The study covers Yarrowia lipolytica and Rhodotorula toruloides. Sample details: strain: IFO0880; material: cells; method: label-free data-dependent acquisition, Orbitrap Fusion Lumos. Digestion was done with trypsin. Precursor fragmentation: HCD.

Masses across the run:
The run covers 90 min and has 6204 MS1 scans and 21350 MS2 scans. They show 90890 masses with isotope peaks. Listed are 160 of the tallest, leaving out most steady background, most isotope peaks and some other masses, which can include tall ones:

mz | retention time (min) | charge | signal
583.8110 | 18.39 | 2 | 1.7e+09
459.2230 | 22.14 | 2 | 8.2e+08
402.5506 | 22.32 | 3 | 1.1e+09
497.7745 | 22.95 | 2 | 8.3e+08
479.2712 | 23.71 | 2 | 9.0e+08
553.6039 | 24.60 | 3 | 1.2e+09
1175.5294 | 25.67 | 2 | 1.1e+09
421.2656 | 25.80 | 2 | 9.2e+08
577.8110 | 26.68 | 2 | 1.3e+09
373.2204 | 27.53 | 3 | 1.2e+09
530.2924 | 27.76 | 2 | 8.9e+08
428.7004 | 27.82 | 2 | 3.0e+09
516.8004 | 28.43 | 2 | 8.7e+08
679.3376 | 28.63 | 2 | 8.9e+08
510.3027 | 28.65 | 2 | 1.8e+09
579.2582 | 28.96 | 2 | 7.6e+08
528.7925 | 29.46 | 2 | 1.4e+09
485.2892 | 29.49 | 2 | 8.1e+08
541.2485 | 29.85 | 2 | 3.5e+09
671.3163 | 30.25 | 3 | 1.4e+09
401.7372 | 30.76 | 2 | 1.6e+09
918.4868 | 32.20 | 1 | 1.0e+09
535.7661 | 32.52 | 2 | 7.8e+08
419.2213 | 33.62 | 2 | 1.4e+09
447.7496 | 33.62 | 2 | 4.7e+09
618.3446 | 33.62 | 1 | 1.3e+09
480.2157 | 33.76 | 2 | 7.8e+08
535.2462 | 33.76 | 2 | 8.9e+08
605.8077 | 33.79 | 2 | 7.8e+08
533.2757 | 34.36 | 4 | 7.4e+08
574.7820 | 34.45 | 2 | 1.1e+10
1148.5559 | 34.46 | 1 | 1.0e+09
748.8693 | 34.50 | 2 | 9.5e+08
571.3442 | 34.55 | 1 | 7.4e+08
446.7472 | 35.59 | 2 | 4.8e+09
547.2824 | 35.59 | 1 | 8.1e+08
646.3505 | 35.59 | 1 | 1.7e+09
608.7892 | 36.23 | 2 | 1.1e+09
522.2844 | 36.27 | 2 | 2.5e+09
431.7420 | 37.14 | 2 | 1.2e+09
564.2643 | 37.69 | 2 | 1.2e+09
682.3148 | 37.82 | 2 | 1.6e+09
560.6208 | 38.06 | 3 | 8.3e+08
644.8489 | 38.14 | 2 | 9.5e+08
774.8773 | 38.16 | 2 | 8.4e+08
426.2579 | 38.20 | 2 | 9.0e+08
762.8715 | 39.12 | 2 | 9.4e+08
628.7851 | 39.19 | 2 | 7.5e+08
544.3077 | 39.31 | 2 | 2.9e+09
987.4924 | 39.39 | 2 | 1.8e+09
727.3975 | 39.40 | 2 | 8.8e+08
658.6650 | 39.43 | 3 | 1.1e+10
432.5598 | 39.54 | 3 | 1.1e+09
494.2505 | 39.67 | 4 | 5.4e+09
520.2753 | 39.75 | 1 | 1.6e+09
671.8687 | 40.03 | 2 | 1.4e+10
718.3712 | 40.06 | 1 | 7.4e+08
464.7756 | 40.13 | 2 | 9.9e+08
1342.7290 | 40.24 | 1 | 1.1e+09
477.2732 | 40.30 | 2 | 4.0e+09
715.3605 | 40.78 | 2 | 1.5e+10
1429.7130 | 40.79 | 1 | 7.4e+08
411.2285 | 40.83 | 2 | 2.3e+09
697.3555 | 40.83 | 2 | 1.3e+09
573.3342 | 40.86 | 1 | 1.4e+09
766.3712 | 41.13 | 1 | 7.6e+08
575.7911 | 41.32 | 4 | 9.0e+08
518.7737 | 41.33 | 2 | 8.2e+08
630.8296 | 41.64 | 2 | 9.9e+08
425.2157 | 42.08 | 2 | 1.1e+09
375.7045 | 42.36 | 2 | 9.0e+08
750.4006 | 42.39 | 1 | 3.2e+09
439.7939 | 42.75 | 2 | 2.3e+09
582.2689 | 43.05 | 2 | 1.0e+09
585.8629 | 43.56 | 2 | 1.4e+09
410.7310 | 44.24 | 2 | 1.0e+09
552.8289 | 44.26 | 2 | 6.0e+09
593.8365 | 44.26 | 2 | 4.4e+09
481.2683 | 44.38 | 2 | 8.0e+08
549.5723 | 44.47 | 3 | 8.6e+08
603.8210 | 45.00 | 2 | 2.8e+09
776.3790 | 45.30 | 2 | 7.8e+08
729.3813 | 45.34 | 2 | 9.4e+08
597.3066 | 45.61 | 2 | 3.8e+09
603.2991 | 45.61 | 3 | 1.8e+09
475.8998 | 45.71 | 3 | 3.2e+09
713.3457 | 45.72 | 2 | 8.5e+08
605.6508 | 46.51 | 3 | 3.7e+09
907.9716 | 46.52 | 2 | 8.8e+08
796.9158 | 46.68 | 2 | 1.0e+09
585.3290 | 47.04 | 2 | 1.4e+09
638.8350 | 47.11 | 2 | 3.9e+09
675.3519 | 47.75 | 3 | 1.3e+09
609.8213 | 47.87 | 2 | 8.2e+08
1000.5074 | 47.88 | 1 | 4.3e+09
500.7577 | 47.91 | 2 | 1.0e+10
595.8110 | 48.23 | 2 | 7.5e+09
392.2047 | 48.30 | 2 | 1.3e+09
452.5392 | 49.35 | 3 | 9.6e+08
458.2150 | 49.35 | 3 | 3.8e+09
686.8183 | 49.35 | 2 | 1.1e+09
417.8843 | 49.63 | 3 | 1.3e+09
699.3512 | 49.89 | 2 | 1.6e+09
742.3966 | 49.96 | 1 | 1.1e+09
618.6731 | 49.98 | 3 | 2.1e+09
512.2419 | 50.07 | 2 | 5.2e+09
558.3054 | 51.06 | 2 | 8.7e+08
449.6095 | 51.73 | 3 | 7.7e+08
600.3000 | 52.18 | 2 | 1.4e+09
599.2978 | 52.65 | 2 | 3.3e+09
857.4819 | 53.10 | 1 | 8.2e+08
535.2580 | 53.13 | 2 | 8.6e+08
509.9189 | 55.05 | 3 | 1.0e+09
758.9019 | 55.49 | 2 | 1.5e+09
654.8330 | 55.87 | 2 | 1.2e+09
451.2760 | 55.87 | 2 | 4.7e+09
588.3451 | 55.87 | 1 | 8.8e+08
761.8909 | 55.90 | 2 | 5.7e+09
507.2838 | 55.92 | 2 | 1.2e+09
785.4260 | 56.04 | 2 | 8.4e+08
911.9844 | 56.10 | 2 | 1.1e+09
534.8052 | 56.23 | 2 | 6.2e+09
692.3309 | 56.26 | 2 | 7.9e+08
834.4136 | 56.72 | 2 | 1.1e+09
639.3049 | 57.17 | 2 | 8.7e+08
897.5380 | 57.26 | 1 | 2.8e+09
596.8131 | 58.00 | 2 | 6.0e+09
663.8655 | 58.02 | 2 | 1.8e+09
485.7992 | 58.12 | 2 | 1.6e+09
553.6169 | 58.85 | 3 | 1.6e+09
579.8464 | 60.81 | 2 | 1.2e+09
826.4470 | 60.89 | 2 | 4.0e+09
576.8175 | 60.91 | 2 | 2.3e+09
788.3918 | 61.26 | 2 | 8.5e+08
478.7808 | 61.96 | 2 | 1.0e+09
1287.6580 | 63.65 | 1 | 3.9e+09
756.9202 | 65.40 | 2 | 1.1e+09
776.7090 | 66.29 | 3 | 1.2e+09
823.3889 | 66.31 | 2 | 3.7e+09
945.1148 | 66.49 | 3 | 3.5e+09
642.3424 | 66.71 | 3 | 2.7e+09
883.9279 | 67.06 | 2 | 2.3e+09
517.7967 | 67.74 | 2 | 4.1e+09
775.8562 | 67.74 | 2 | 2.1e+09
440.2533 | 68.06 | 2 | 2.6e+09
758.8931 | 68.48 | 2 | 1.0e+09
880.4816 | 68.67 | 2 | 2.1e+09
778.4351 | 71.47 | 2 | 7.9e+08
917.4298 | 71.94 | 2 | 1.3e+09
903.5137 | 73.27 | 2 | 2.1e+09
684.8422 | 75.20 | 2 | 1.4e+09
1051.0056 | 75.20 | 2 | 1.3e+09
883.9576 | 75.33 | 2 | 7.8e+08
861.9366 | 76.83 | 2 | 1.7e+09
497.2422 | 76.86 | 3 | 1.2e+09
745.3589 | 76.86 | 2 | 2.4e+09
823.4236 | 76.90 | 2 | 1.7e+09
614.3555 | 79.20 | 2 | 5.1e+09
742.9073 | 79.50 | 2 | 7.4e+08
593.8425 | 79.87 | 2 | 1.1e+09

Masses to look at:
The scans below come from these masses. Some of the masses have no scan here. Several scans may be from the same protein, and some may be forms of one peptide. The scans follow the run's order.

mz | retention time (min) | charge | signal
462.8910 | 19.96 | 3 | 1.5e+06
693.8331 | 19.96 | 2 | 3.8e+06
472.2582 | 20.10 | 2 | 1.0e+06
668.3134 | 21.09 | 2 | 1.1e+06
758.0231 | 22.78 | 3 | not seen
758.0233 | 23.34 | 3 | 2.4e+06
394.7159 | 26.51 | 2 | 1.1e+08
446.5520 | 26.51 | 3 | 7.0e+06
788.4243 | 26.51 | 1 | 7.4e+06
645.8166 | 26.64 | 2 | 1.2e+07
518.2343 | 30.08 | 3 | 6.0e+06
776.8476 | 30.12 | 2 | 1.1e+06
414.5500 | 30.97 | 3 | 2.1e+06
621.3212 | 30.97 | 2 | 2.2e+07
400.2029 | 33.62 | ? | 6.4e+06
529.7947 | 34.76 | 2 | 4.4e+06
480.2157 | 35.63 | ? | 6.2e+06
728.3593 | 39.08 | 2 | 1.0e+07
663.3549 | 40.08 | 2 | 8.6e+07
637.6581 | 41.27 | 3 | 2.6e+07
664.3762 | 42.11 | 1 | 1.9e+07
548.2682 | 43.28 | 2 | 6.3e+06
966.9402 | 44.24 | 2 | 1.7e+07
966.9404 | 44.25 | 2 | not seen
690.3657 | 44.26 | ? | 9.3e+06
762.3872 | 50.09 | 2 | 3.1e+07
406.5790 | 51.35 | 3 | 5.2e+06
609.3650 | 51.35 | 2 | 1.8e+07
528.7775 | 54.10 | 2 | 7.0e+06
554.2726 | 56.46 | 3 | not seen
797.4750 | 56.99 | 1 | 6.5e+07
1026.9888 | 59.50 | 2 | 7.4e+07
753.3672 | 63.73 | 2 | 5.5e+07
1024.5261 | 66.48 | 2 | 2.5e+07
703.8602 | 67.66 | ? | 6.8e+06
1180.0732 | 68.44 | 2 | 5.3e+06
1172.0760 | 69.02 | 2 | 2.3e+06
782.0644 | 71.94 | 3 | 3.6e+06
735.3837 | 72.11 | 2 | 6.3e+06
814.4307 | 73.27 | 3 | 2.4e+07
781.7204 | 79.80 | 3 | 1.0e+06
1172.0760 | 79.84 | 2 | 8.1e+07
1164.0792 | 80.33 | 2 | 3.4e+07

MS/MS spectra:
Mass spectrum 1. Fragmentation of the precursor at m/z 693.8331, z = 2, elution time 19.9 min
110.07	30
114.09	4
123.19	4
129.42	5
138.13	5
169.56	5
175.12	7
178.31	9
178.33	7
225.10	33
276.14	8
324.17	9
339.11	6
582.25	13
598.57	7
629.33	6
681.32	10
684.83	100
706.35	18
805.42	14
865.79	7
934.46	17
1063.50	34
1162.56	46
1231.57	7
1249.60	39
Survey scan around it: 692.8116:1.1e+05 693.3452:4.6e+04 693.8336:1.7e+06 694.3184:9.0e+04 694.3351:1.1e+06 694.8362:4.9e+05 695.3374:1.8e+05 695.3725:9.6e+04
Assigned peaks:
  175.12 y1 +R
  706.35 y8
  805.42 y9 +V
  934.46 y10 +E
  1063.50 y11 +E
  1162.56 y12 +V
  1249.60 y13 +S
  225.10 b2 +HS
  324.17 b3 +V
  582.25 b5 +EE
  681.32 b6 +V
  1231.57 y13-H2O
  684.83 precursor-H2O++
  110.07 H immonium
Candidates:
- HSVEEVSSSGGGVR - high

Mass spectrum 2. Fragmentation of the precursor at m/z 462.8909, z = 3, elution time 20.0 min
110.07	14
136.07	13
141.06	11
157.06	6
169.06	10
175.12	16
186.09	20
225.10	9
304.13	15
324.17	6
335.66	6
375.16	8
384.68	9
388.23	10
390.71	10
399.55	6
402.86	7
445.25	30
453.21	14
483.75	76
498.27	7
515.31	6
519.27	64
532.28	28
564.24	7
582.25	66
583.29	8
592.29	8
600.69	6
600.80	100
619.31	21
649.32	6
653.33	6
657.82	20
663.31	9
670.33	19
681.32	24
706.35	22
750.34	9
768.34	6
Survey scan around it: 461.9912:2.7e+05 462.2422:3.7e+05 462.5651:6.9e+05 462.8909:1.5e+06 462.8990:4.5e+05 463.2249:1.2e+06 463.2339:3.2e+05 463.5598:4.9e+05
Same neutral mass as scan 1, in a different charge state and at about the same time. Shared peaks include that scan's b2, b3, b5, b6, y1 and y8.
Assigned peaks:
  175.12 y1 +R
  388.23 y4 +GGV
  445.25 y5 +G
  532.28 y6 +S
  619.31 y7 +S
  706.35 y8 +S
  225.10 b2 +HS
  324.17 b3 +V
  453.21 b4 +E
  582.25 b5 +E
  681.32 b6 +V
  768.34 b7 +S
  384.68 b7++
  564.24 b5-H2O
  663.31 b6-H2O
  750.34 b7-H2O
  110.07 H immonium
Candidates:
- HSVEEVSSSGGGVR - high

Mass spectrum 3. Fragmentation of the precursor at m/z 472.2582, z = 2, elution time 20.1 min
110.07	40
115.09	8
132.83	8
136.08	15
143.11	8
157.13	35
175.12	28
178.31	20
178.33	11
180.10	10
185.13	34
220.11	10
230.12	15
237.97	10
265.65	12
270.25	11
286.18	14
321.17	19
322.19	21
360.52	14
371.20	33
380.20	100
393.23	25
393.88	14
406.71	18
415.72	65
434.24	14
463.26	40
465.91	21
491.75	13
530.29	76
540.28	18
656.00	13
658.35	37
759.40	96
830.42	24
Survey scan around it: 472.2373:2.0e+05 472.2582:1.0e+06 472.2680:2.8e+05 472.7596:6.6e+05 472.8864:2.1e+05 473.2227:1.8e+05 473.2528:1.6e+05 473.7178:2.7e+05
Assigned peaks:
  175.12 y1 +R
  759.40 y6
  380.20 y6++
  830.42 y7 +A
  415.72 y7++
  185.13 b2 +LA
  322.19 b3 +H
  371.20 y6-H2O++
  406.71 y7-H2O++
  157.13 a2
  463.26 precursor-H2O++
  110.07 H immonium
Candidates:
- LAHDKGFR - low

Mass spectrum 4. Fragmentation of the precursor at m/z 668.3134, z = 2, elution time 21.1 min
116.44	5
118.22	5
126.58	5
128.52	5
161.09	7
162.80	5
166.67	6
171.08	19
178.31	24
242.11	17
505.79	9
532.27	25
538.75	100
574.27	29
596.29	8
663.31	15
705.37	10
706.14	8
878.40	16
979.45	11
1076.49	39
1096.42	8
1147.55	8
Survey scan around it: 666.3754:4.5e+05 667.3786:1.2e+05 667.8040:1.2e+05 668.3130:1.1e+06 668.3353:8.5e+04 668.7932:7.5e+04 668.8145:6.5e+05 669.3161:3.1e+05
Assigned peaks:
  532.27 y6
  663.31 y7 +M
  878.40 y9 +SQ
  979.45 y10 +T
  1076.49 y11 +P
  538.75 y11++
  1147.55 y12 +A
  574.27 y12++
  171.08 b2-H2O
  242.11 b3-H2O
  161.09 a2
Candidates:
- STAPTSQMPSGGSK - fairly high

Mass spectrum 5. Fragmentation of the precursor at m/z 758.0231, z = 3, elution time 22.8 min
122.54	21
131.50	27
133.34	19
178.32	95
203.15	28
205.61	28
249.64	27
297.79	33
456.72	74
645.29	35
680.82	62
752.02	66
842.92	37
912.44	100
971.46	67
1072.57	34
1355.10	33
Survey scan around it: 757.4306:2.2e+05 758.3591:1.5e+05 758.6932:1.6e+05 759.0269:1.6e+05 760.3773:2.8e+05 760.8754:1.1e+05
Assigned peaks:
  912.44 y9
  456.72 y9++
  842.92 y16++
  971.46 y19++ +GAE
  645.29 b12++
  680.82 b13++ +A
  752.02 precursor-H2O+++
Candidates:
- DSQGAEHVVHTQAPPPSASNN(+0.98)K - low
- DSQGAEHVVHTQAPPPSASN(+0.98)NK - very low
These differ only in where the modification sits.

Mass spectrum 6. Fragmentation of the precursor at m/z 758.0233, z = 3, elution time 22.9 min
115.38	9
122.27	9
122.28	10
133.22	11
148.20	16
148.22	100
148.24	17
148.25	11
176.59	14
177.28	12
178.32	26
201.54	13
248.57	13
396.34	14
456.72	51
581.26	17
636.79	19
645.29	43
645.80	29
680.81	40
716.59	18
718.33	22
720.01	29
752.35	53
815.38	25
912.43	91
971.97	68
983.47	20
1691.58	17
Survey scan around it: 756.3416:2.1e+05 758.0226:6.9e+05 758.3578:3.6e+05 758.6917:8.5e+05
Assigned peaks:
  718.33 y7
  815.38 y8 +P
  912.43 y9 +P
  456.72 y9++
  983.47 y10 +A
  581.26 b11++
  645.29 b12++ +Q
  680.81 b13++ +A
  752.35 precursor-NH3+++
Candidates:
- DSQGAEHVVHTQAPPPSASNN(+0.98)K - low
- DSQGAEHVVHTQAPPPSASN(+0.98)NK - very low
These differ only in where the modification sits.

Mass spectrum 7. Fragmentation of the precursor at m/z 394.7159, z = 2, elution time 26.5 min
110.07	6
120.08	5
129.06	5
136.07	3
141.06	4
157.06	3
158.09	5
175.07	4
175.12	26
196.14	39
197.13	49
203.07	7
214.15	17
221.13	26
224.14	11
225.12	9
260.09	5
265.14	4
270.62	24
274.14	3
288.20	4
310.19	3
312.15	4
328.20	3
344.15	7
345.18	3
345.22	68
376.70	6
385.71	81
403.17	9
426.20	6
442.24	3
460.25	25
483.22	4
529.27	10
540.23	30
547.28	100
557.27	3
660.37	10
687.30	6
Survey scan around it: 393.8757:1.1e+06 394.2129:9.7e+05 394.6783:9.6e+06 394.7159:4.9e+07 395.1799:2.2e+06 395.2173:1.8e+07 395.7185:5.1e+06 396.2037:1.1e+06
Assigned peaks:
  175.12 y1 +R
  288.20 y2 +L
  345.22 y3 +G
  460.25 y4 +D
  547.28 y5 +S
  274.14 y5++
  660.37 y6 +L
  158.09 y1-NH3
  328.20 y3-NH3
  442.24 y4-H2O
  529.27 y5-H2O
  265.14 y5-H2O++
  224.14 b2-H2O
  225.12 b2-NH3
  312.15 b3-NH3
  426.20 b4-H2O
  483.22 b5-H2O
  214.15 a2
  385.71 precursor-H2O++
  175.07 internal SD-CO
  203.07 internal SD
  260.09 internal SDG
Candidates:
- QLSDGLR - high

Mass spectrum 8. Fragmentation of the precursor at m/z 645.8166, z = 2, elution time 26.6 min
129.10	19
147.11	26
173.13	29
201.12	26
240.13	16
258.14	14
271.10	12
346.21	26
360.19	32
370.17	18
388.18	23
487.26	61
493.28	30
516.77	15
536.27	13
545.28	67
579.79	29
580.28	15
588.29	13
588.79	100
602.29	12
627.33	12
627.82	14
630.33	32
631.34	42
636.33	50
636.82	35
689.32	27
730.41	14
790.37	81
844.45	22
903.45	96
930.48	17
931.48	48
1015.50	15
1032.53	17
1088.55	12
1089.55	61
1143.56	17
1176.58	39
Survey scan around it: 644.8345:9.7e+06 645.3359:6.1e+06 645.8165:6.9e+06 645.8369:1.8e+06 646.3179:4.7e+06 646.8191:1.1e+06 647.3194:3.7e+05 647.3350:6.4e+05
Assigned peaks:
  487.26 y4
  602.29 y5 +D
  689.32 y6 +S
  790.37 y7 +T
  903.45 y8 +L
  388.18 b5
  271.10 b4-H2O
  370.17 b5-H2O
  360.19 a5
Candidates:
- SGSGVLTSDPQSR - fairly high
Looks chimeric with: LSGTSNVHFAQK [z=2] - y1 147.11, b2 201.12, b3 258.14, y3 346.21, y4 493.28, y5 630.33, y8 930.48, y10 1088.55

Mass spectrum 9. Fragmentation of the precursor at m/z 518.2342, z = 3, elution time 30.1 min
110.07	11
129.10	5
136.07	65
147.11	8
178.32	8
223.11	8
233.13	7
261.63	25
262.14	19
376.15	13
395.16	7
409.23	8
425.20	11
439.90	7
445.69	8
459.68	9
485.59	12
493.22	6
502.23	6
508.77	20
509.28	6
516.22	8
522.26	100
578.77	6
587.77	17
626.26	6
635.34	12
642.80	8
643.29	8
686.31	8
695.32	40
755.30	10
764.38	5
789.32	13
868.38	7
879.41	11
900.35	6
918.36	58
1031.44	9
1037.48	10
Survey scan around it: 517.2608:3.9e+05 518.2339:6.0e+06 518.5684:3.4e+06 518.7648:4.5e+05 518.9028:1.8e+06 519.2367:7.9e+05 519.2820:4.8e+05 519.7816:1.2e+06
Assigned peaks:
  147.11 y1 +K
  262.14 y2 +D
  425.20 y3 +Y
  522.26 y4 +P
  261.63 y4++
  635.34 y5 +L
  764.38 y6 +Q(+0.98)
  879.41 y7 +D
  1037.48 y9 +SA
  587.77 y10++ +H
  695.32 y12++ +SQ
  516.22 b4
  789.32 b7 +SAD
  395.16 b7++
  918.36 b8 +Q(+0.98)
  459.68 b8++
  1031.44 b9 +L
  129.10 y1-H2O
  578.77 y10-H2O++
  642.80 y11-H2O++
  643.29 y11-NH3++
  686.31 y12-H2O++
  900.35 b8-H2O
  223.11 a2
  376.15 internal PYD
  110.07 H immonium
  136.07 Y immonium
Candidates:
- YSQHSADQ(+0.98)LPYDK - high

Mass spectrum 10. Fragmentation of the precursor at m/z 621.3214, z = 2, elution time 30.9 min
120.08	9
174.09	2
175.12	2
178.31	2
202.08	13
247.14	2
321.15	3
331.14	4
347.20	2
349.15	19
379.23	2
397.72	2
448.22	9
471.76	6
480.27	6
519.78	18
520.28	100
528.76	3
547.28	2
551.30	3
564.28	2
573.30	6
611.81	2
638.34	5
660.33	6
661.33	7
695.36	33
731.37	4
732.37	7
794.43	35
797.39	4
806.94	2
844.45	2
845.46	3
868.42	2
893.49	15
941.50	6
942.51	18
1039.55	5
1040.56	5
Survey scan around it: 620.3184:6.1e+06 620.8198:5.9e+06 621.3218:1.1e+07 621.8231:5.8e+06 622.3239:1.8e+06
Assigned peaks:
  175.12 y1 +R
  480.27 y4 +PHA
  551.30 y5 +A
  638.34 y6 +S
  695.36 y7 +G
  794.43 y8 +V
  397.72 y8++
  893.49 y9 +V
  1040.56 y10 +F
  202.08 b2 +NS
  349.15 b3 +F
  448.22 b4 +V
  547.28 b5 +V
  331.14 b3-H2O
  174.09 a2
  321.15 a3
  247.14 internal FV
  120.08 F immonium
Candidates:
- NSFVVGSAPHAR - high
Looks chimeric with: SNPPIAPTDTAR [z=2] - y3 347.20, y6 660.33, y7 731.37, y8 844.45, y9 941.50

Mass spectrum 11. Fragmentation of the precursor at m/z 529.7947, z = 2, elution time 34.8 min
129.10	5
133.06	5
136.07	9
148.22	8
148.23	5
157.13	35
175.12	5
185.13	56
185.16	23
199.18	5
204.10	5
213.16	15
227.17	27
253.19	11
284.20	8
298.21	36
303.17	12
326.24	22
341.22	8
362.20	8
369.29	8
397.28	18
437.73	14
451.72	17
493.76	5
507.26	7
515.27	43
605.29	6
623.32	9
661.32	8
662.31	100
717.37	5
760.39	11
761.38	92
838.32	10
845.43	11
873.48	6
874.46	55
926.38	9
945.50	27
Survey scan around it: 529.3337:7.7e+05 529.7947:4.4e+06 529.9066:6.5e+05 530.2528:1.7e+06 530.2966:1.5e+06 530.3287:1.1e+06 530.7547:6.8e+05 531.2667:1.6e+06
Assigned peaks:
  362.20 y4
  605.29 y6 +QN(+0.98)
  662.31 y7 +G
  761.38 y8 +V
  874.46 y9 +I
  437.73 y9++
  945.50 y10 +A
  185.13 b2 +IA
  298.21 b3 +I
  397.28 b4 +V
  129.10 y1-H2O
  157.13 a2
  369.29 a4
  185.16 internal IV-CO
  213.16 internal IV
  284.20 internal AIV
  341.22 internal AIVG
Candidates:
- IAIVGQN(+0.98)GTGK - fairly high
- IAIVGQ(+0.98)NGTGK - very low
These differ only in where the modification sits.

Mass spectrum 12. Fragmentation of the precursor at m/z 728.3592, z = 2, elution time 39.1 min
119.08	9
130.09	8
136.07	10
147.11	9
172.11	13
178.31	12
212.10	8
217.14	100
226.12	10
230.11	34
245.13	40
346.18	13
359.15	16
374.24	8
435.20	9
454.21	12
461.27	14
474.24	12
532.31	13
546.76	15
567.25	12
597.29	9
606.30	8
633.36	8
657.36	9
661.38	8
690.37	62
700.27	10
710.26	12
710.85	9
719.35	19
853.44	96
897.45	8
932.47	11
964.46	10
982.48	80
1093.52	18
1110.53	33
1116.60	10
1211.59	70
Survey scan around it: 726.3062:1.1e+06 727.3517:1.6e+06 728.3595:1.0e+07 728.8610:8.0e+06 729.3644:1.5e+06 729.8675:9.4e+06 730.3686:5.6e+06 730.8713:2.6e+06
Assigned peaks:
  147.11 y1 +K
  374.24 y3 +NI
  461.27 y4 +S
  532.31 y5 +A
  633.36 y6 +T
  690.37 y7 +G
  853.44 y8 +Y
  982.48 y9 +E
  1110.53 y10 +Q
  1211.59 y11 +T
  606.30 y11++
  245.13 b2 +ML
  346.18 b3 +T
  474.24 b4 +Q
  130.09 y1-NH3
  964.46 y9-H2O
  1093.52 y10-NH3
  546.76 y10-H2O++
  597.29 y11-H2O++
  217.14 a2
  719.35 precursor-H2O++
  212.10 internal TQ-H2O
  230.11 internal TQ
  359.15 internal TQE
  136.07 Y immonium
Candidates:
- MLTQEYGTASNIK - high

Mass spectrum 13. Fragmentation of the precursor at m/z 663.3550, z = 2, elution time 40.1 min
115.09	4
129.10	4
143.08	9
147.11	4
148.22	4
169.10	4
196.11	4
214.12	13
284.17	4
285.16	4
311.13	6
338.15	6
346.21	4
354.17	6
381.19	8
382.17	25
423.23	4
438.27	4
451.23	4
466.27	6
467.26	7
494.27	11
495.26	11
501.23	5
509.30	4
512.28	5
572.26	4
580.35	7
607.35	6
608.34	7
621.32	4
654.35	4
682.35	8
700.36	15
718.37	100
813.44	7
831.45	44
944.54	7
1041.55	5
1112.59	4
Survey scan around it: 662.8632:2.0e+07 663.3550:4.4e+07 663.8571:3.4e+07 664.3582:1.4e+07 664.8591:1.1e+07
Assigned peaks: none made
Candidates: unidentified

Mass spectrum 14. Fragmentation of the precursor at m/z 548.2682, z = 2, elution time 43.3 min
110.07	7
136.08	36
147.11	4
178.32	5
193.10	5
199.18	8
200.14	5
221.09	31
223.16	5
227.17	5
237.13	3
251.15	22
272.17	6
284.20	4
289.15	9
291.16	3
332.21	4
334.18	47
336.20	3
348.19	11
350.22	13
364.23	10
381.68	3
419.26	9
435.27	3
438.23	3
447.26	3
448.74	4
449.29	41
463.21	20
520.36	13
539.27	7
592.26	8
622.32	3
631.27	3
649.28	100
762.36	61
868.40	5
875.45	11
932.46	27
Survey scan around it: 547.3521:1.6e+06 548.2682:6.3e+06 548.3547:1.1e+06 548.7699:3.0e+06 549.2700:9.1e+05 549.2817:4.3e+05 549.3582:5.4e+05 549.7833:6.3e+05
Assigned peaks:
  147.11 y1 +K
  291.16 y3 +SG
  348.19 y4 +G
  463.21 y5 +N(+0.98)
  592.26 y6 +E
  649.28 y7 +G
  762.36 y8 +L
  381.68 y8++
  875.45 y9 +L
  438.23 y9++
  932.46 y10 +G
  221.09 b2 +YG
  334.18 b3 +L
  447.26 b4 +L
  631.27 y7-H2O
  193.10 a2
  419.26 a4
  539.27 precursor-H2O++
  199.18 internal LL-CO
  227.17 internal LL
  284.20 internal GLL
  136.08 Y immonium
Candidates:
- YGLLGEN(+0.98)GSGK - high

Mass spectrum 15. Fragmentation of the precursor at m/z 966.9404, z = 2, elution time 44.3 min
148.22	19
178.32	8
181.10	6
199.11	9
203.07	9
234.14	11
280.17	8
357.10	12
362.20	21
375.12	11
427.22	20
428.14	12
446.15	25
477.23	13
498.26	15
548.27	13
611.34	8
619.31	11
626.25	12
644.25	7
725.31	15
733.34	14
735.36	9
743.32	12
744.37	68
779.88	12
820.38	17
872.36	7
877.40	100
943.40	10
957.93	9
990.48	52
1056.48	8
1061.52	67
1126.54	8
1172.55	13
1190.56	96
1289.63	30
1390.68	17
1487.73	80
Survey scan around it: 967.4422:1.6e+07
Assigned peaks:
  234.14 y2 +SK
  362.20 y4 +GA
  477.23 y5 +D
  548.27 y6 +A
  619.31 y7 +A
  733.34 y8 +N
  820.38 y9 +S
  877.40 y10 +G
  990.48 y11 +L
  1061.52 y12 +A
  1190.56 y13 +E
  1289.63 y14 +V
  1390.68 y15 +T
  1487.73 y16 +P
  744.37 y16++
  779.88 y17++ +A
  203.07 b2 +SD
  375.12 b4 +GD
  446.15 b5 +A
  644.25 b7 +PT
  743.32 b8 +V
  872.36 b9 +E
  943.40 b10 +A
  1056.48 b11 +L
  1172.55 y13-H2O
  735.36 y16-H2O++
  357.10 b4-H2O
  428.14 b5-H2O
  626.25 b7-H2O
  725.31 b8-H2O
  957.93 precursor-H2O++
  181.10 internal PT-H2O
  199.11 internal PT
  427.22 internal PTVE
  498.26 internal PTVEA
  611.34 internal PTVEAL
Candidates:
- SDGDAPTVEALGSNAADGASK - high

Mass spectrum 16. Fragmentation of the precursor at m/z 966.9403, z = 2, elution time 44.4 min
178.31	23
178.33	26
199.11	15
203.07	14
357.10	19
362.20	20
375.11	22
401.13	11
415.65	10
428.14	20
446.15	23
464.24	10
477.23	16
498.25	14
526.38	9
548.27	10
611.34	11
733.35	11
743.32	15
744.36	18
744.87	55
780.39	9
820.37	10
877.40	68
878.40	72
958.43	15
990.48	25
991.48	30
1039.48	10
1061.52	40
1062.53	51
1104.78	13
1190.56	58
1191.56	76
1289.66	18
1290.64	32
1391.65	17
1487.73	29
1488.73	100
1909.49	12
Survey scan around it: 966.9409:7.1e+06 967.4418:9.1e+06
The same precursor as scan 15 and at about the same time. The peaks in common include that scan's y9, y10, y11, y12, y13, y14, y16 and y16++.
Assigned peaks:
  362.20 y4
  477.23 y5 +D
  548.27 y6 +A
  733.35 y8 +NA
  820.37 y9 +S
  877.40 y10 +G
  990.48 y11 +L
  1061.52 y12 +A
  1190.56 y13 +E
  1289.66 y14 +V
  1487.73 y16 +PT
  744.36 y16++
  203.07 b2 +SD
  375.11 b4 +GD
  446.15 b5 +A
  743.32 b8 +PTV
  357.10 b4-H2O
  428.14 b5-H2O
  958.43 precursor-NH3++
  199.11 internal PT
  498.25 internal PTVEA
  611.34 internal PTVEAL
  878.40 y10 13C
  991.48 y11 13C
  1062.53 y12 13C
  1191.56 y13 13C
Candidates:
- SDGDAPTVEALGSNAADGASK - high

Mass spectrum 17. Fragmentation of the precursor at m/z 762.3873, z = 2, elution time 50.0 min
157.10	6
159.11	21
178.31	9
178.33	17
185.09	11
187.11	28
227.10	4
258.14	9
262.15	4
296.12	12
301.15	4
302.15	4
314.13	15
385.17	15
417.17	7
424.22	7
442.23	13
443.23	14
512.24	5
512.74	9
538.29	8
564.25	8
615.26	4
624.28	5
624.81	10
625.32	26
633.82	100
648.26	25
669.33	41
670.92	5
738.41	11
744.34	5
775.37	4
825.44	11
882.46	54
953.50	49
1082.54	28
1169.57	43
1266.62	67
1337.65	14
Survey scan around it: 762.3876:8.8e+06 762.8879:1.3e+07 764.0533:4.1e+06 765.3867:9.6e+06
Assigned peaks:
  262.15 y2 +SR
  538.29 y4 +YL
  625.32 y5 +S
  738.41 y6 +I
  825.44 y7 +S
  882.46 y8 +G
  953.50 y9 +A
  1082.54 y10 +E
  1169.57 y11 +S
  1266.62 y12 +P
  633.82 y12++
  1337.65 y13 +A
  669.33 y13++
  187.11 b2 +SV
  258.14 b3 +A
  442.23 b5 +PS
  624.81 y12-H2O++
  424.22 b5-H2O
  159.11 a2
  157.10 internal PS-CO
  185.09 internal PS
  296.12 internal PSE-H2O
  314.13 internal PSE
  385.17 internal APSE
Candidates:
- SVAPSEAGSISYLSR - high

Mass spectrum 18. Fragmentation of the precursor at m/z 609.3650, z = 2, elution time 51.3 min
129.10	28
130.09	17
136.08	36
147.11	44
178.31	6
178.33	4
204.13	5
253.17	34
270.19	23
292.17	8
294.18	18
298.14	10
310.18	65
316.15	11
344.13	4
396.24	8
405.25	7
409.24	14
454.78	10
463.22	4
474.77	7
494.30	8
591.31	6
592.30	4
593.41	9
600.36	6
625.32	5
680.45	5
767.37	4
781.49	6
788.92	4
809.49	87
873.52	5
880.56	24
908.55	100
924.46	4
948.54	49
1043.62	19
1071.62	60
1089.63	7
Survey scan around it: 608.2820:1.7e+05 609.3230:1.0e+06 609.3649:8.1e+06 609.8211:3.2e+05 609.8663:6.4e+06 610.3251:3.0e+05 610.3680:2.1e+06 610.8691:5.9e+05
Assigned peaks:
  147.11 y1 +K
  310.18 y2 +Y
  409.24 y3 +V
  625.32 y5 +SE
  948.54 y8 +PLL
  474.77 y8++
  270.19 b2 +LR
  593.41 b5 +PLL
  680.45 b6 +S
  809.49 b7 +E
  405.25 b7++
  908.55 b8 +V
  454.78 b8++
  1071.62 b9 +Y
  129.10 y1-H2O
  130.09 y1-NH3
  292.17 y2-H2O
  253.17 b2-NH3
  396.24 b7-H2O++
  781.49 a7
  880.56 a8
  1043.62 a9
  600.36 precursor-H2O++
  298.14 internal SEV-H2O
  316.15 internal SEV
  136.08 Y immonium
Candidates:
- LRPLLSEVYK - high

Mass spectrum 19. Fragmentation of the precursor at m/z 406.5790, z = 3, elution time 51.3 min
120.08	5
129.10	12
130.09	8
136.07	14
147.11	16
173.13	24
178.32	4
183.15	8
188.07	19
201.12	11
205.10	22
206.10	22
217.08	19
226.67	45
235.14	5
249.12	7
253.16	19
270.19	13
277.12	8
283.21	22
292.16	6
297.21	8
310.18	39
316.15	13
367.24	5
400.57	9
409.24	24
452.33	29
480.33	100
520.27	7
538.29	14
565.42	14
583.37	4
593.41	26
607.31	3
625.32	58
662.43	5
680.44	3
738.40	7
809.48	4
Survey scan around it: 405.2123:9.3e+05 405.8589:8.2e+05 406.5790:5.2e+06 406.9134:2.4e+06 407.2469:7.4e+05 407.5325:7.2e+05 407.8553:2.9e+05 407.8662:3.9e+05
The same neutral mass as scan 18, at another charge and at about the same time. The peaks in common include scan 18's b2, b5, b6, b7, y1, y2, y3 and y5.
Assigned peaks:
  147.11 y1 +K
  310.18 y2 +Y
  409.24 y3 +V
  538.29 y4 +E
  625.32 y5 +S
  738.40 y6 +L
  270.19 b2 +LR
  367.24 b3 +P
  480.33 b4 +L
  593.41 b5 +L
  297.21 b5++
  680.44 b6 +S
  809.48 b7 +E
  129.10 y1-H2O
  130.09 y1-NH3
  292.16 y2-H2O
  520.27 y4-H2O
  607.31 y5-H2O
  253.16 b2-NH3
  662.43 b6-H2O
  452.33 a4
  565.42 a5
  400.57 precursor-H2O+++
  173.13 internal LS-CO
  201.12 internal LS
  217.08 internal SE
  316.15 internal SEV
  136.07 Y immonium
Candidates:
- LRPLLSEVYK - high

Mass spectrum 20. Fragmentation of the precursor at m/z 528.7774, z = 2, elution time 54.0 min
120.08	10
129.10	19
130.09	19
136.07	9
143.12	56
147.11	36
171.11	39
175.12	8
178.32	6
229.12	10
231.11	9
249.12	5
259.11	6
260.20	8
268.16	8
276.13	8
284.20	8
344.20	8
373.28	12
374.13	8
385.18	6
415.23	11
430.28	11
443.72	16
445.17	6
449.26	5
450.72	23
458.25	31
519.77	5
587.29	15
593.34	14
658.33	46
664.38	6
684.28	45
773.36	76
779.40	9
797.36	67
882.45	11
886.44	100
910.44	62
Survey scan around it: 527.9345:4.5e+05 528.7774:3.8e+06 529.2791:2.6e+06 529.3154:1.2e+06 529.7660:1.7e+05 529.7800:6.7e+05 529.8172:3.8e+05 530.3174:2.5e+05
Assigned peaks:
  175.12 y1 +R
  458.25 y3 +PW
  587.29 y4 +E
  658.33 y5 +A
  773.36 y6 +D
  886.44 y7 +L
  443.72 y7++
  171.11 b2 +AV
  284.20 b3 +L
  143.12 a2
  519.77 precursor-H2O++
  229.12 internal LD
Candidates:
- AVLDAEPWR - fairly high

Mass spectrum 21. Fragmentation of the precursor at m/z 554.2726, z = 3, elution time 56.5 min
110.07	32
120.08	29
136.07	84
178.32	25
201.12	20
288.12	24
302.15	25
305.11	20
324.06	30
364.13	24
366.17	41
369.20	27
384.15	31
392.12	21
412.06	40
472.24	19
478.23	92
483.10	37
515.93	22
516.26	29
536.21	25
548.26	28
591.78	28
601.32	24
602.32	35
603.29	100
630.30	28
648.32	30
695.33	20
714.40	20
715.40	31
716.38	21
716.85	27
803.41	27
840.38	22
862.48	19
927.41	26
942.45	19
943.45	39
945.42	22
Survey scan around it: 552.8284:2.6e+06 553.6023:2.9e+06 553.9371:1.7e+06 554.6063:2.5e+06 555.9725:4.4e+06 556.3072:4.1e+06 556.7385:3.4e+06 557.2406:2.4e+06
Assigned peaks:
  369.20 y3 +HGR
  516.26 y4 +F
  603.29 y5 +S
  302.15 y5++
  716.38 y6 +L
  803.41 y7 +S
  591.78 y10++ +ESY
  648.32 y11++ +I
  716.85 y12++ +H
  478.23 y12+++
  515.93 y13+++ +I
  366.17 b3 +DIH
  695.33 b6 +IES
  945.42 b8 +YS
  840.38 b7-H2O
  927.41 b8-H2O
  201.12 a2
  548.26 precursor-H2O+++
  110.07 H immonium
  120.08 F immonium
  136.07 Y immonium
Candidates:
- DIHIESYSLSFHGR - high

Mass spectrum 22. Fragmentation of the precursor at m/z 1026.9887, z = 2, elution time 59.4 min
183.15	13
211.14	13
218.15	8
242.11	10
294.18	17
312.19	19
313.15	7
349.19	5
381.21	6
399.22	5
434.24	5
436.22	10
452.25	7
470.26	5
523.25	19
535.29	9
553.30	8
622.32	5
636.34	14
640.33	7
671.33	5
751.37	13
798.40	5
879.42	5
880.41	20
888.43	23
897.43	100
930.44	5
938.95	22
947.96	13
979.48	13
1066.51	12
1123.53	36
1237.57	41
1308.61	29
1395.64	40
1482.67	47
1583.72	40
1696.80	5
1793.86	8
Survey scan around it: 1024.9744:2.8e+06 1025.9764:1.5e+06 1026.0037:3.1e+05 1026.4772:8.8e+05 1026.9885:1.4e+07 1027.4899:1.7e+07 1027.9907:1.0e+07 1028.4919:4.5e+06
Assigned peaks:
  218.15 y2 +AK
  349.19 y3 +M
  436.22 y4 +S
  523.25 y5 +S
  636.34 y6 +L
  751.37 y7 +D
  880.41 y8 +E
  979.48 y9 +V
  1066.51 y10 +S
  1123.53 y11 +G
  1237.57 y12 +N
  1308.61 y13 +A
  1395.64 y14 +S
  1482.67 y15 +S
  1583.72 y16 +T
  1696.80 y17 +L
  1793.86 y18 +P
  897.43 y18++
  947.96 y19++ +T
  470.26 b5
  930.44 b10
  888.43 y18-H2O++
  938.95 y19-H2O++
  242.11 b3-H2O
  452.25 b5-H2O
  553.30 b6-H2O
  640.33 b7-H2O
  798.40 b9-H2O
  183.15 internal PL-CO
  211.14 internal PL
  294.18 internal TPL-H2O
  312.19 internal TPL
  399.22 internal STPL
Candidates:
- ASTPLTSSANGSVEDLSSMAK - high

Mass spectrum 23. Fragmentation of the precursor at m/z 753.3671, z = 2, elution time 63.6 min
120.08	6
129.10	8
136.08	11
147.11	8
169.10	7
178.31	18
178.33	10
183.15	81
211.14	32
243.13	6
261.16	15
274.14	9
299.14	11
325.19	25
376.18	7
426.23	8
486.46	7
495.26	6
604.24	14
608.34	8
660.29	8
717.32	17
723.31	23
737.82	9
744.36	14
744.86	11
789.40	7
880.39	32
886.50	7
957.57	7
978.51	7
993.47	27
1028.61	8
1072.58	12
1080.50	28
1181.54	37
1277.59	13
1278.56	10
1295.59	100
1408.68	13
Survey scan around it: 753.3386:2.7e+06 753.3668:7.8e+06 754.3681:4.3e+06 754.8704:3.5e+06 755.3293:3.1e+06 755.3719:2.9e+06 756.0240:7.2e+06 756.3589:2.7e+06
Assigned peaks:
  147.11 y1 +K
  261.16 y2 +N
  376.18 y3 +D
  604.24 y4 +C(+125.05)
  717.32 y5 +L
  880.39 y6 +Y
  993.47 y7 +L
  1080.50 y8 +S
  1181.54 y9 +T
  1295.59 y10 +N
  1408.68 y11 +I
  211.14 b2 +PI
  325.19 b3 +N
  426.23 b4 +T
  789.40 b7 +SLY
  129.10 y1-H2O
  1277.59 y10-H2O
  1278.56 y10-NH3
  495.26 b5-H2O
  608.34 b6-H2O
  183.15 a2
  744.36 precursor-H2O++
  744.86 precursor-NH3++
  136.08 Y immonium
Candidates:
- PINTSLYLC(+125.05)DNK - high

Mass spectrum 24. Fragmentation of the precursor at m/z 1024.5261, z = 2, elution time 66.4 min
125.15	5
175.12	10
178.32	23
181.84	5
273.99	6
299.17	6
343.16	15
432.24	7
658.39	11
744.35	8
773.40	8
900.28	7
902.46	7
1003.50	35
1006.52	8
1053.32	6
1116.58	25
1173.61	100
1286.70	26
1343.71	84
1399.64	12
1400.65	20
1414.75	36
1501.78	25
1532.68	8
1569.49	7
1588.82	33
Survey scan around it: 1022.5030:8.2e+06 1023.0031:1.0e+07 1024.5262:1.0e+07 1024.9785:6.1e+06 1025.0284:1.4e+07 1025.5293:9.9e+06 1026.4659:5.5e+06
Assigned peaks:
  175.12 y1 +R
  658.39 y5
  773.40 y6 +D
  902.46 y7 +E
  1003.50 y8 +T
  1116.58 y9 +L
  1173.61 y10 +G
  1286.70 y11 +L
  1343.71 y12 +G
  1414.75 y13 +A
  1501.78 y14 +S
  1588.82 y15 +S
  744.35 b9-H2O
  299.17 internal AGLG
Candidates:
- VSTTASSAGLGLTEDQLELR - high

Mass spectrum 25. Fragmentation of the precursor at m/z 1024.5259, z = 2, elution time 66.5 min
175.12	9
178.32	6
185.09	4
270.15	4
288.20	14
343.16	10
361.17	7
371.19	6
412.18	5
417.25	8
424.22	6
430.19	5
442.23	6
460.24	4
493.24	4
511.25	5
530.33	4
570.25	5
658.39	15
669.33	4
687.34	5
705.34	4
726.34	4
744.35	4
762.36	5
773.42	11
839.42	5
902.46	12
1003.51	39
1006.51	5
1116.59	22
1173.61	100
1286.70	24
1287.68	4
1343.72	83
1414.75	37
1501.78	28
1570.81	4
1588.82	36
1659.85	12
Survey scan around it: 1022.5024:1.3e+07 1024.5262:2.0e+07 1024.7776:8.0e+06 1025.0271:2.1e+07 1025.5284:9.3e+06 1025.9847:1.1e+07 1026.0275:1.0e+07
The same precursor as scan 24 and at about the same time. The peaks in common include scan 24's y8, y9, y10, y11, y12, y13, y14 and y15.
Assigned peaks:
  175.12 y1 +R
  288.20 y2 +L
  417.25 y3 +E
  530.33 y4 +L
  658.39 y5 +Q
  773.42 y6 +D
  902.46 y7 +E
  1003.51 y8 +T
  1116.59 y9 +L
  1173.61 y10 +G
  1286.70 y11 +L
  1343.72 y12 +G
  1414.75 y13 +A
  1501.78 y14 +S
  1588.82 y15 +S
  1659.85 y16 +A
  460.24 b5
  705.34 b8 +SSA
  762.36 b9 +G
  1570.81 y15-H2O
  270.15 b3-H2O
  371.19 b4-H2O
  442.23 b5-H2O
  687.34 b8-H2O
  744.35 b9-H2O
  361.17 internal STTA
Candidates:
- VSTTASSAGLGLTEDQLELR - high

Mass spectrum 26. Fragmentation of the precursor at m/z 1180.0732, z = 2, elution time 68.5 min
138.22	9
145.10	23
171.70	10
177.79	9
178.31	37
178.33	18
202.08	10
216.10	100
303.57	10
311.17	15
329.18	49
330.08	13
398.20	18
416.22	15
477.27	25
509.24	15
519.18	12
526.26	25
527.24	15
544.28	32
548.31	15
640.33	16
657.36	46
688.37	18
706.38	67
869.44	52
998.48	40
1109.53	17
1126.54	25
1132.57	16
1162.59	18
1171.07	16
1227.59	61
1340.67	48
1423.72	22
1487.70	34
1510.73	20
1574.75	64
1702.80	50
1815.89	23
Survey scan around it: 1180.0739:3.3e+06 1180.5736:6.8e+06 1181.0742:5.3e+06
Assigned peaks:
  1487.70 y13
  1574.75 y14 +S
  1702.80 y15 +Q
  1815.89 y16 +L
  216.10 b2 +SQ
  329.18 b3 +I
  416.22 b4 +S
  544.28 b5 +Q
  657.36 b6 +L
  311.17 b3-H2O
  398.20 b4-H2O
  526.26 b5-H2O
  527.24 b5-NH3
  640.33 b6-NH3
  1171.07 precursor-H2O++
  202.08 internal SN
Candidates:
- SQISQLQSM(+31.99)LTQEYGTASNIK - very low

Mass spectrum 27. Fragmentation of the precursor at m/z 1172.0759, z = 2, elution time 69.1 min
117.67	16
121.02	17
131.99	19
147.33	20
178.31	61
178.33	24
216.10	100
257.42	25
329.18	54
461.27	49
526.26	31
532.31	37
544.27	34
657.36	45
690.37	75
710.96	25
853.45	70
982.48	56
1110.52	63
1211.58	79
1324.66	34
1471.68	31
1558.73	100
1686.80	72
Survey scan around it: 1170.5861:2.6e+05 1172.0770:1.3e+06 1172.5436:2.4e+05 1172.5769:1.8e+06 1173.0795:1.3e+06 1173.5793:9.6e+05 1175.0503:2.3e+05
Relative to scan 12, this peptide measures about 887.43 Da heavier. Recurring here: scan 12's y4, y5, y7, y8, y9, y10 and y11.
Assigned peaks:
  461.27 y4
  532.31 y5 +A
  690.37 y7 +GT
  853.45 y8 +Y
  982.48 y9 +E
  1110.52 y10 +Q
  1211.58 y11 +T
  1324.66 y12 +L
  1471.68 y13 +M(+15.99)
  1558.73 y14 +S
  1686.80 y15 +Q
  216.10 b2 +SQ
  329.18 b3 +I
  544.27 b5 +SQ
  657.36 b6 +L
  526.26 b5-H2O
Candidates:
- SQISQLQSM(+15.99)LTQEYGTASNIK - high

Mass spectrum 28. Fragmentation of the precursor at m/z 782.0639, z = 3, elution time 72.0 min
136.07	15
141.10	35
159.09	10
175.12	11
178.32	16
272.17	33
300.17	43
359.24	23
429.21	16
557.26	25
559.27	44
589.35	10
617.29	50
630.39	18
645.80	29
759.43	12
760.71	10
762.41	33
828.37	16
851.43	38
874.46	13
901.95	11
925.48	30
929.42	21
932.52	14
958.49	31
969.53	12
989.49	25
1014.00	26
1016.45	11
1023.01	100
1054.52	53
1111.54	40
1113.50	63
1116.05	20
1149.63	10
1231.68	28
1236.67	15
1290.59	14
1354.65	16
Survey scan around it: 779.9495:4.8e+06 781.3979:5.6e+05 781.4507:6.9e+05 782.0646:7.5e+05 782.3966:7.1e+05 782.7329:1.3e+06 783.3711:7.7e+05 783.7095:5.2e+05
Assigned peaks:
  559.27 y5
  828.37 y8 +GPD
  929.42 y9 +T
  1016.45 y10 +S
  1113.50 y11 +P
  557.26 y11++
  1354.65 y13 +LQ
  851.43 y16++ +PHI
  901.95 y17++ +T
  958.49 y18++ +I
  1023.01 y19++ +E
  1116.05 y20++ +W
  300.17 b2 +IW
  429.21 b3 +E
  1231.68 b10
  1014.00 y19-H2O++
  272.17 a2
  589.35 internal PHILQ
  159.09 W immonium
Candidates:
- IWEITPHILQPSTGPDPDAEK - high

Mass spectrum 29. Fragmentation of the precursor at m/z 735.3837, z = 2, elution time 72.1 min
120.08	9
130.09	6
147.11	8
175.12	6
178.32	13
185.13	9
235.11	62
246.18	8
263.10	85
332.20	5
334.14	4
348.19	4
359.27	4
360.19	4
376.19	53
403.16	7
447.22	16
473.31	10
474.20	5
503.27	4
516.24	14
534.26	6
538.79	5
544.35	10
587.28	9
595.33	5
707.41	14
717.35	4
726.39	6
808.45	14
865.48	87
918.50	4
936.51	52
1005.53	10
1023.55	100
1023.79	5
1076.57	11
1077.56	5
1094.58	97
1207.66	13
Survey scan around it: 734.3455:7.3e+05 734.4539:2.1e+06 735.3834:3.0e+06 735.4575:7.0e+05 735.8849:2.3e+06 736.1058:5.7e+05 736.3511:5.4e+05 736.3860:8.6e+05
Assigned peaks:
  147.11 y1 +K
  246.18 y2 +V
  359.27 y3 +L
  473.31 y4 +N
  544.35 y5 +A
  707.41 y6 +Y
  808.45 y7 +T
  865.48 y8 +G
  936.51 y9 +A
  1023.55 y10 +S
  1094.58 y11 +A
  1207.66 y12 +I
  263.10 b2 +DF
  376.19 b3 +I
  447.22 b4 +A
  534.26 b5 +S
  130.09 y1-NH3
  918.50 y9-H2O
  1005.53 y10-H2O
  503.27 y10-H2O++
  1076.57 y11-H2O
  1077.56 y11-NH3
  538.79 y11-H2O++
  595.33 y12-H2O++
  516.24 b5-H2O
  587.28 b6-H2O
  235.11 a2
  348.19 a3
  185.13 internal IA
  332.20 internal FIA
  120.08 F immonium
Candidates:
- DFIASAGTYANLVK - high

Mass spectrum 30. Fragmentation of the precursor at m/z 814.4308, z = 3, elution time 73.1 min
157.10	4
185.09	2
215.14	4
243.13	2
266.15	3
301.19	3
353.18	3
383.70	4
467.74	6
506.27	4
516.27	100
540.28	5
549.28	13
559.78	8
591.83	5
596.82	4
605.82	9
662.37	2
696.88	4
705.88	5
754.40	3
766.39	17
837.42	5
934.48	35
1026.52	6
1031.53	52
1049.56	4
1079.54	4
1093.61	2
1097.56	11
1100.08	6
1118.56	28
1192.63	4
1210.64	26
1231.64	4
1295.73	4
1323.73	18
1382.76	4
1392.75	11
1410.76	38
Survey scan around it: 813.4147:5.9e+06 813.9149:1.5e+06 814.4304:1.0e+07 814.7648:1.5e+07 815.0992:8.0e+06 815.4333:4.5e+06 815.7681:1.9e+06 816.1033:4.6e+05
Assigned peaks:
  506.27 y4
  766.39 y6 +PY
  383.70 y6++
  837.42 y7 +A
  934.48 y8 +P
  467.74 y8++
  1031.53 y9 +P
  516.27 y9++
  1118.56 y10 +S
  559.78 y10++
  1231.64 y11 +I
  1049.56 y20++
  1100.08 y21++ +T
  243.13 b2 +EL
  1026.52 b10
  1097.56 b11 +A
  549.28 b11++
  1210.64 b12 +L
  605.82 b12++
  1323.73 b13 +I
  662.37 b13++
  1410.76 b14 +S
  705.88 b14++
  754.40 b15++ +P
  1079.54 b11-H2O
  540.28 b11-H2O++
  1192.63 b12-H2O
  596.82 b12-H2O++
  1392.75 b14-H2O
  696.88 b14-H2O++
  215.14 a2
  1295.73 a13
  1382.76 a14
  157.10 internal SP-CO
  185.09 internal SP
  266.15 internal PPA
  353.18 internal SPPA
Candidates:
- ELTGTGRPVDALISPPAPYPSFR - high

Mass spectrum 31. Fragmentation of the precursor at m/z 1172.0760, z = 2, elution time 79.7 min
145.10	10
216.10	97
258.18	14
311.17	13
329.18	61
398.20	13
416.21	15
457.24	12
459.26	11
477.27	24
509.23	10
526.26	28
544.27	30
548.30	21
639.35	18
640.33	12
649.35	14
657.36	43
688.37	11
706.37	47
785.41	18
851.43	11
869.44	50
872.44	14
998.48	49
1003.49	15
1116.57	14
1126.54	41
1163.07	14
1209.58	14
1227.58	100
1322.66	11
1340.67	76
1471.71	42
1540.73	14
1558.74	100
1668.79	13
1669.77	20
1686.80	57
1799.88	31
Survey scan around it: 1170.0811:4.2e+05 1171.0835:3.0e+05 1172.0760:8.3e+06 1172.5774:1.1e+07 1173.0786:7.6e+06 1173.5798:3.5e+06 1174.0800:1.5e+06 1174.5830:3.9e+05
Same precursor as scan 27, but 11 min later. The peaks in common include that scan's b2, b3, b5, b6, y13, y14 and y15.
Assigned peaks:
  1471.71 y13
  1558.74 y14 +S
  1686.80 y15 +Q
  1799.88 y16 +L
  216.10 b2 +SQ
  329.18 b3 +I
  416.21 b4 +S
  544.27 b5 +Q
  657.36 b6 +L
  785.41 b7 +Q
  872.44 b8 +S
  1540.73 y14-H2O
  1668.79 y15-H2O
  1669.77 y15-NH3
  311.17 b3-H2O
  398.20 b4-H2O
  526.26 b5-H2O
  639.35 b6-H2O
  640.33 b6-NH3
  1163.07 precursor-H2O++
  457.24 internal QISQ
Candidates:
- SQISQLQSM(+15.99)LTQEYGTASNIK - fairly high

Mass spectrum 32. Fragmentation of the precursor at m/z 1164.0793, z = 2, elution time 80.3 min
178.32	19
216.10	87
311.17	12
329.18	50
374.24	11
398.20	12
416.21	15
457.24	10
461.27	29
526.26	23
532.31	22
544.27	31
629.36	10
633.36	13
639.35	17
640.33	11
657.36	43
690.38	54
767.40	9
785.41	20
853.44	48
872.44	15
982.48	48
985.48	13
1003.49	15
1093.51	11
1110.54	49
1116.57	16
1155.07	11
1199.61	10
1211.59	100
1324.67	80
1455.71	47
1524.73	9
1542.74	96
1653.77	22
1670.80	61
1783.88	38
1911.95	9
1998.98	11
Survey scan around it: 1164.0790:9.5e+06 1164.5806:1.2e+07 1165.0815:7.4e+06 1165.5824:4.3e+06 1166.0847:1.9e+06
Relative to scan 27, the neutral mass is about 15.99 Da lighter. Recurring here: that scan's y4, y5, y7, y8, y9, y10, y11 and y12. Moved by the same mass: scan 27's y13 to 1455.71, y14 to 1542.74, y15 to 1670.80.
Assigned peaks:
  374.24 y3 +NIK
  461.27 y4 +S
  532.31 y5 +A
  633.36 y6 +T
  690.38 y7 +G
  853.44 y8 +Y
  982.48 y9 +E
  1110.54 y10 +Q
  1211.59 y11 +T
  1324.67 y12 +L
  1455.71 y13 +M
  1542.74 y14 +S
  1670.80 y15 +Q
  1783.88 y16 +L
  1911.95 y17 +Q
  1998.98 y18 +S
  216.10 b2 +SQ
  329.18 b3 +I
  416.21 b4 +S
  544.27 b5 +Q
  657.36 b6 +L
  785.41 b7 +Q
  872.44 b8 +S
  1003.49 b9 +M
  1116.57 b10 +L
  1093.51 y10-NH3
  1524.73 y14-H2O
  1653.77 y15-NH3
  311.17 b3-H2O
  398.20 b4-H2O
  526.26 b5-H2O
  639.35 b6-H2O
  640.33 b6-NH3
  767.40 b7-H2O
  985.48 b9-H2O
  1199.61 b11-H2O
  629.36 a6
  1155.07 precursor-H2O++
  457.24 internal QISQ
Candidates:
- SQISQLQSMLTQEYGTASNIK - high

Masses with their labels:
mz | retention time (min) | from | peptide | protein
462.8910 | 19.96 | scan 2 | HSVEEVSSSGGGVR | BY PROTMAP: gi|472586103|gb|EMS23645.1| Frequency clock protein [Rhodosporidium toruloides NP11] gi|647395492|emb|CDR36945.1| RHTO0S02e08900g1_1 [Rhodosporidium toruloides] (A0A0K3C7A0)
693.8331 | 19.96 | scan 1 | HSVEEVSSSGGGVR | BY PROTMAP: gi|472586103|gb|EMS23645.1| Frequency clock protein [Rhodosporidium toruloides NP11] gi|647395492|emb|CDR36945.1| RHTO0S02e08900g1_1 [Rhodosporidium toruloides] (A0A0K3C7A0)
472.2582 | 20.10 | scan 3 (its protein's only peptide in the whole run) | LAHDKGFR (only a guess) | N-acetyltransferase domain-containing protein (A0A1H6QCE3), if the peptide is right (rests on one peptide)
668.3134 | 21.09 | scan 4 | STAPTSQMPSGGSK | BY PROTMAP: gi|472586103|gb|EMS23645.1| Frequency clock protein [Rhodosporidium toruloides NP11] gi|647395492|emb|CDR36945.1| RHTO0S02e08900g1_1 [Rhodosporidium toruloides] (A0A0K3C7A0)
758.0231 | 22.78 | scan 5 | DSQGAEHVVHTQAPPPSASNN(+0.98)K (only a guess) | RHTO0S10e04896g1_1 (A0A061B6S8), if the peptide is right
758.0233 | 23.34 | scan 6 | DSQGAEHVVHTQAPPPSASNN(+0.98)K (only a guess) | RHTO0S10e04896g1_1 (A0A061B6S8), if the peptide is right
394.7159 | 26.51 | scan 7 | QLSDGLR | RHTO0S02e05600g1_1 (A0A061AHT5)
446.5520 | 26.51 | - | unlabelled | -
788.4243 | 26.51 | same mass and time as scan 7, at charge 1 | QLSDGLR | RHTO0S02e05600g1_1 (A0A061AHT5)
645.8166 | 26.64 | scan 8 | SGSGVLTSDPQSR | RHTO0S02e05600g1_1 (A0A061AHT5)
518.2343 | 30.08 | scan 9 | YSQHSADQ(+0.98)LPYDK | RHTO0S02e05600g1_1 (A0A061AHT5)
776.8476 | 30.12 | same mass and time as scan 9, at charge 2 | YSQHSADQ(+0.98)LPYDK | RHTO0S02e05600g1_1 (A0A061AHT5)
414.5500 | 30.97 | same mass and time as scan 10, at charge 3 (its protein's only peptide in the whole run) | NSFVVGSAPHAR | FGENESH: predicted gene_7.530 protein (A0A0K3CF11) (rests on one peptide)
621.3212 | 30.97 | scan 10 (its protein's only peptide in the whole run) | NSFVVGSAPHAR | FGENESH: predicted gene_7.530 protein (A0A0K3CF11) (rests on one peptide)
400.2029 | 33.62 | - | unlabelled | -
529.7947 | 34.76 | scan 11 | IAIVGQN(+0.98)GTGK (site uncertain) | RHTO0S02e05600g1_1 (A0A061AHT5)
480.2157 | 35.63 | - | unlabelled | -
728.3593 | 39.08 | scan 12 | MLTQEYGTASNIK | RHTO0S10e04896g1_1 (A0A061B6S8)
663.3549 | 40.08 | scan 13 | unlabelled | -
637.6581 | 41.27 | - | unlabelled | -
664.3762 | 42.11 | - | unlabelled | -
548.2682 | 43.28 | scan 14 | YGLLGEN(+0.98)GSGK | RHTO0S02e05600g1_1 (A0A061AHT5)
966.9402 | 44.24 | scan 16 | SDGDAPTVEALGSNAADGASK | BY PROTMAP: gi|472586103|gb|EMS23645.1| Frequency clock protein [Rhodosporidium toruloides NP11] gi|647395492|emb|CDR36945.1| RHTO0S02e08900g1_1 [Rhodosporidium toruloides] (A0A0K3C7A0)
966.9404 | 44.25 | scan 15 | SDGDAPTVEALGSNAADGASK | BY PROTMAP: gi|472586103|gb|EMS23645.1| Frequency clock protein [Rhodosporidium toruloides NP11] gi|647395492|emb|CDR36945.1| RHTO0S02e08900g1_1 [Rhodosporidium toruloides] (A0A0K3C7A0)
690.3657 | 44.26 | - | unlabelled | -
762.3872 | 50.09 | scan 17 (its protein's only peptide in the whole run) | SVAPSEAGSISYLSR | RHTO0S11e04984g1_1 (A0A061BFP3) (rests on one peptide)
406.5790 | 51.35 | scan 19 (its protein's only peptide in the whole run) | LRPLLSEVYK | Conserved oligomeric Golgi complex subunit 4 (A0A0K3C752) (rests on one peptide)
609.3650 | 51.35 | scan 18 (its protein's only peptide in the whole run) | LRPLLSEVYK | Conserved oligomeric Golgi complex subunit 4 (A0A0K3C752) (rests on one peptide)
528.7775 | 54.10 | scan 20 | AVLDAEPWR | amidase (A0A0K3CAG8)
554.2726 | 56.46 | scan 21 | DIHIESYSLSFHGR | RHTO0S02e05600g1_1 (A0A061AHT5)
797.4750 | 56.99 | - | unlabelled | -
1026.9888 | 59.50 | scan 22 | ASTPLTSSANGSVEDLSSMAK | RHTO0S02e05600g1_1 (A0A061AHT5)
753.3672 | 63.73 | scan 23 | PINTSLYLC(+125.05)DNK | RHTO0S10e04896g1_1 (A0A061B6S8)
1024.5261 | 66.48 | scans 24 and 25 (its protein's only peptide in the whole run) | VSTTASSAGLGLTEDQLELR | Isovaleryl-CoA dehydrogenase (A0A511KIX6) (rests on one peptide)
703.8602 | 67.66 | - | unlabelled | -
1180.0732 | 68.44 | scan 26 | SQISQLQSM(+31.99)LTQEYGTASNIK (only a guess) | RHTO0S10e04896g1_1 (A0A061B6S8), if the peptide is right
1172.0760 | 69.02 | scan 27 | SQISQLQSM(+15.99)LTQEYGTASNIK | RHTO0S10e04896g1_1 (A0A061B6S8)
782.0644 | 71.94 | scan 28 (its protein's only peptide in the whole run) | IWEITPHILQPSTGPDPDAEK | BY PROTMAP: gi|342319402|gb|EGU11351.1| Wdr5 protein [Rhodotorula glutinis ATCC 204091] (A0A0K3C4J2) (rests on one peptide)
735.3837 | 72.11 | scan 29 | DFIASAGTYANLVK | RHTO0S02e05600g1_1 (A0A061AHT5)
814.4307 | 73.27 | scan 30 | ELTGTGRPVDALISPPAPYPSFR | amidase (A0A0K3CAG8)
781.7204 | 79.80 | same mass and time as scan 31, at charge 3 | SQISQLQSM(+15.99)LTQEYGTASNIK | RHTO0S10e04896g1_1 (A0A061B6S8)
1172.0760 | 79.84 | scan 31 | SQISQLQSM(+15.99)LTQEYGTASNIK | RHTO0S10e04896g1_1 (A0A061B6S8)
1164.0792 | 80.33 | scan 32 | SQISQLQSMLTQEYGTASNIK | RHTO0S10e04896g1_1 (A0A061B6S8)

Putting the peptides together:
- Scans 1, 2, 4, 15 and 16: 3 peptides of BY PROTMAP: gi|472586103|gb|EMS23645.1| Frequency clock protein [Rhodosporidium toruloides NP11] gi|647395492|emb|CDR36945.1| RHTO0S02e08900g1_1 [Rhodosporidium toruloides] (FGENESH: predicted gene_1.181, A0A0K3C7A0). These scans cover residues 651-664 and 709-743 of its 1080 residues.
- Scans 7, 8, 9, 11, 14, 21, 22 and 29: 8 peptides of RHTO0S02e05600g1_1 (RHTO0S_02e05600g, A0A061AHT5). These scans cover residues 38-58, 66-92, 108-118, 337-350, 423-433, 462-474 and 516-522 of its 629 residues.
- Scans 12, 23, 27, 31 and 32: 3 peptides of RHTO0S10e04896g1_1 (RHTO0S_10e04896g, A0A061B6S8). These scans cover residues 41-61 and 117-128 of its 458 residues. Scans 5, 6 and 26 may belong here too.
- Scans 20 and 30: 2 peptides of amidase (FGENESH: predicted gene_2.565, A0A0K3CAG8). These scans cover residues 287-295 and 437-459 of its 550 residues.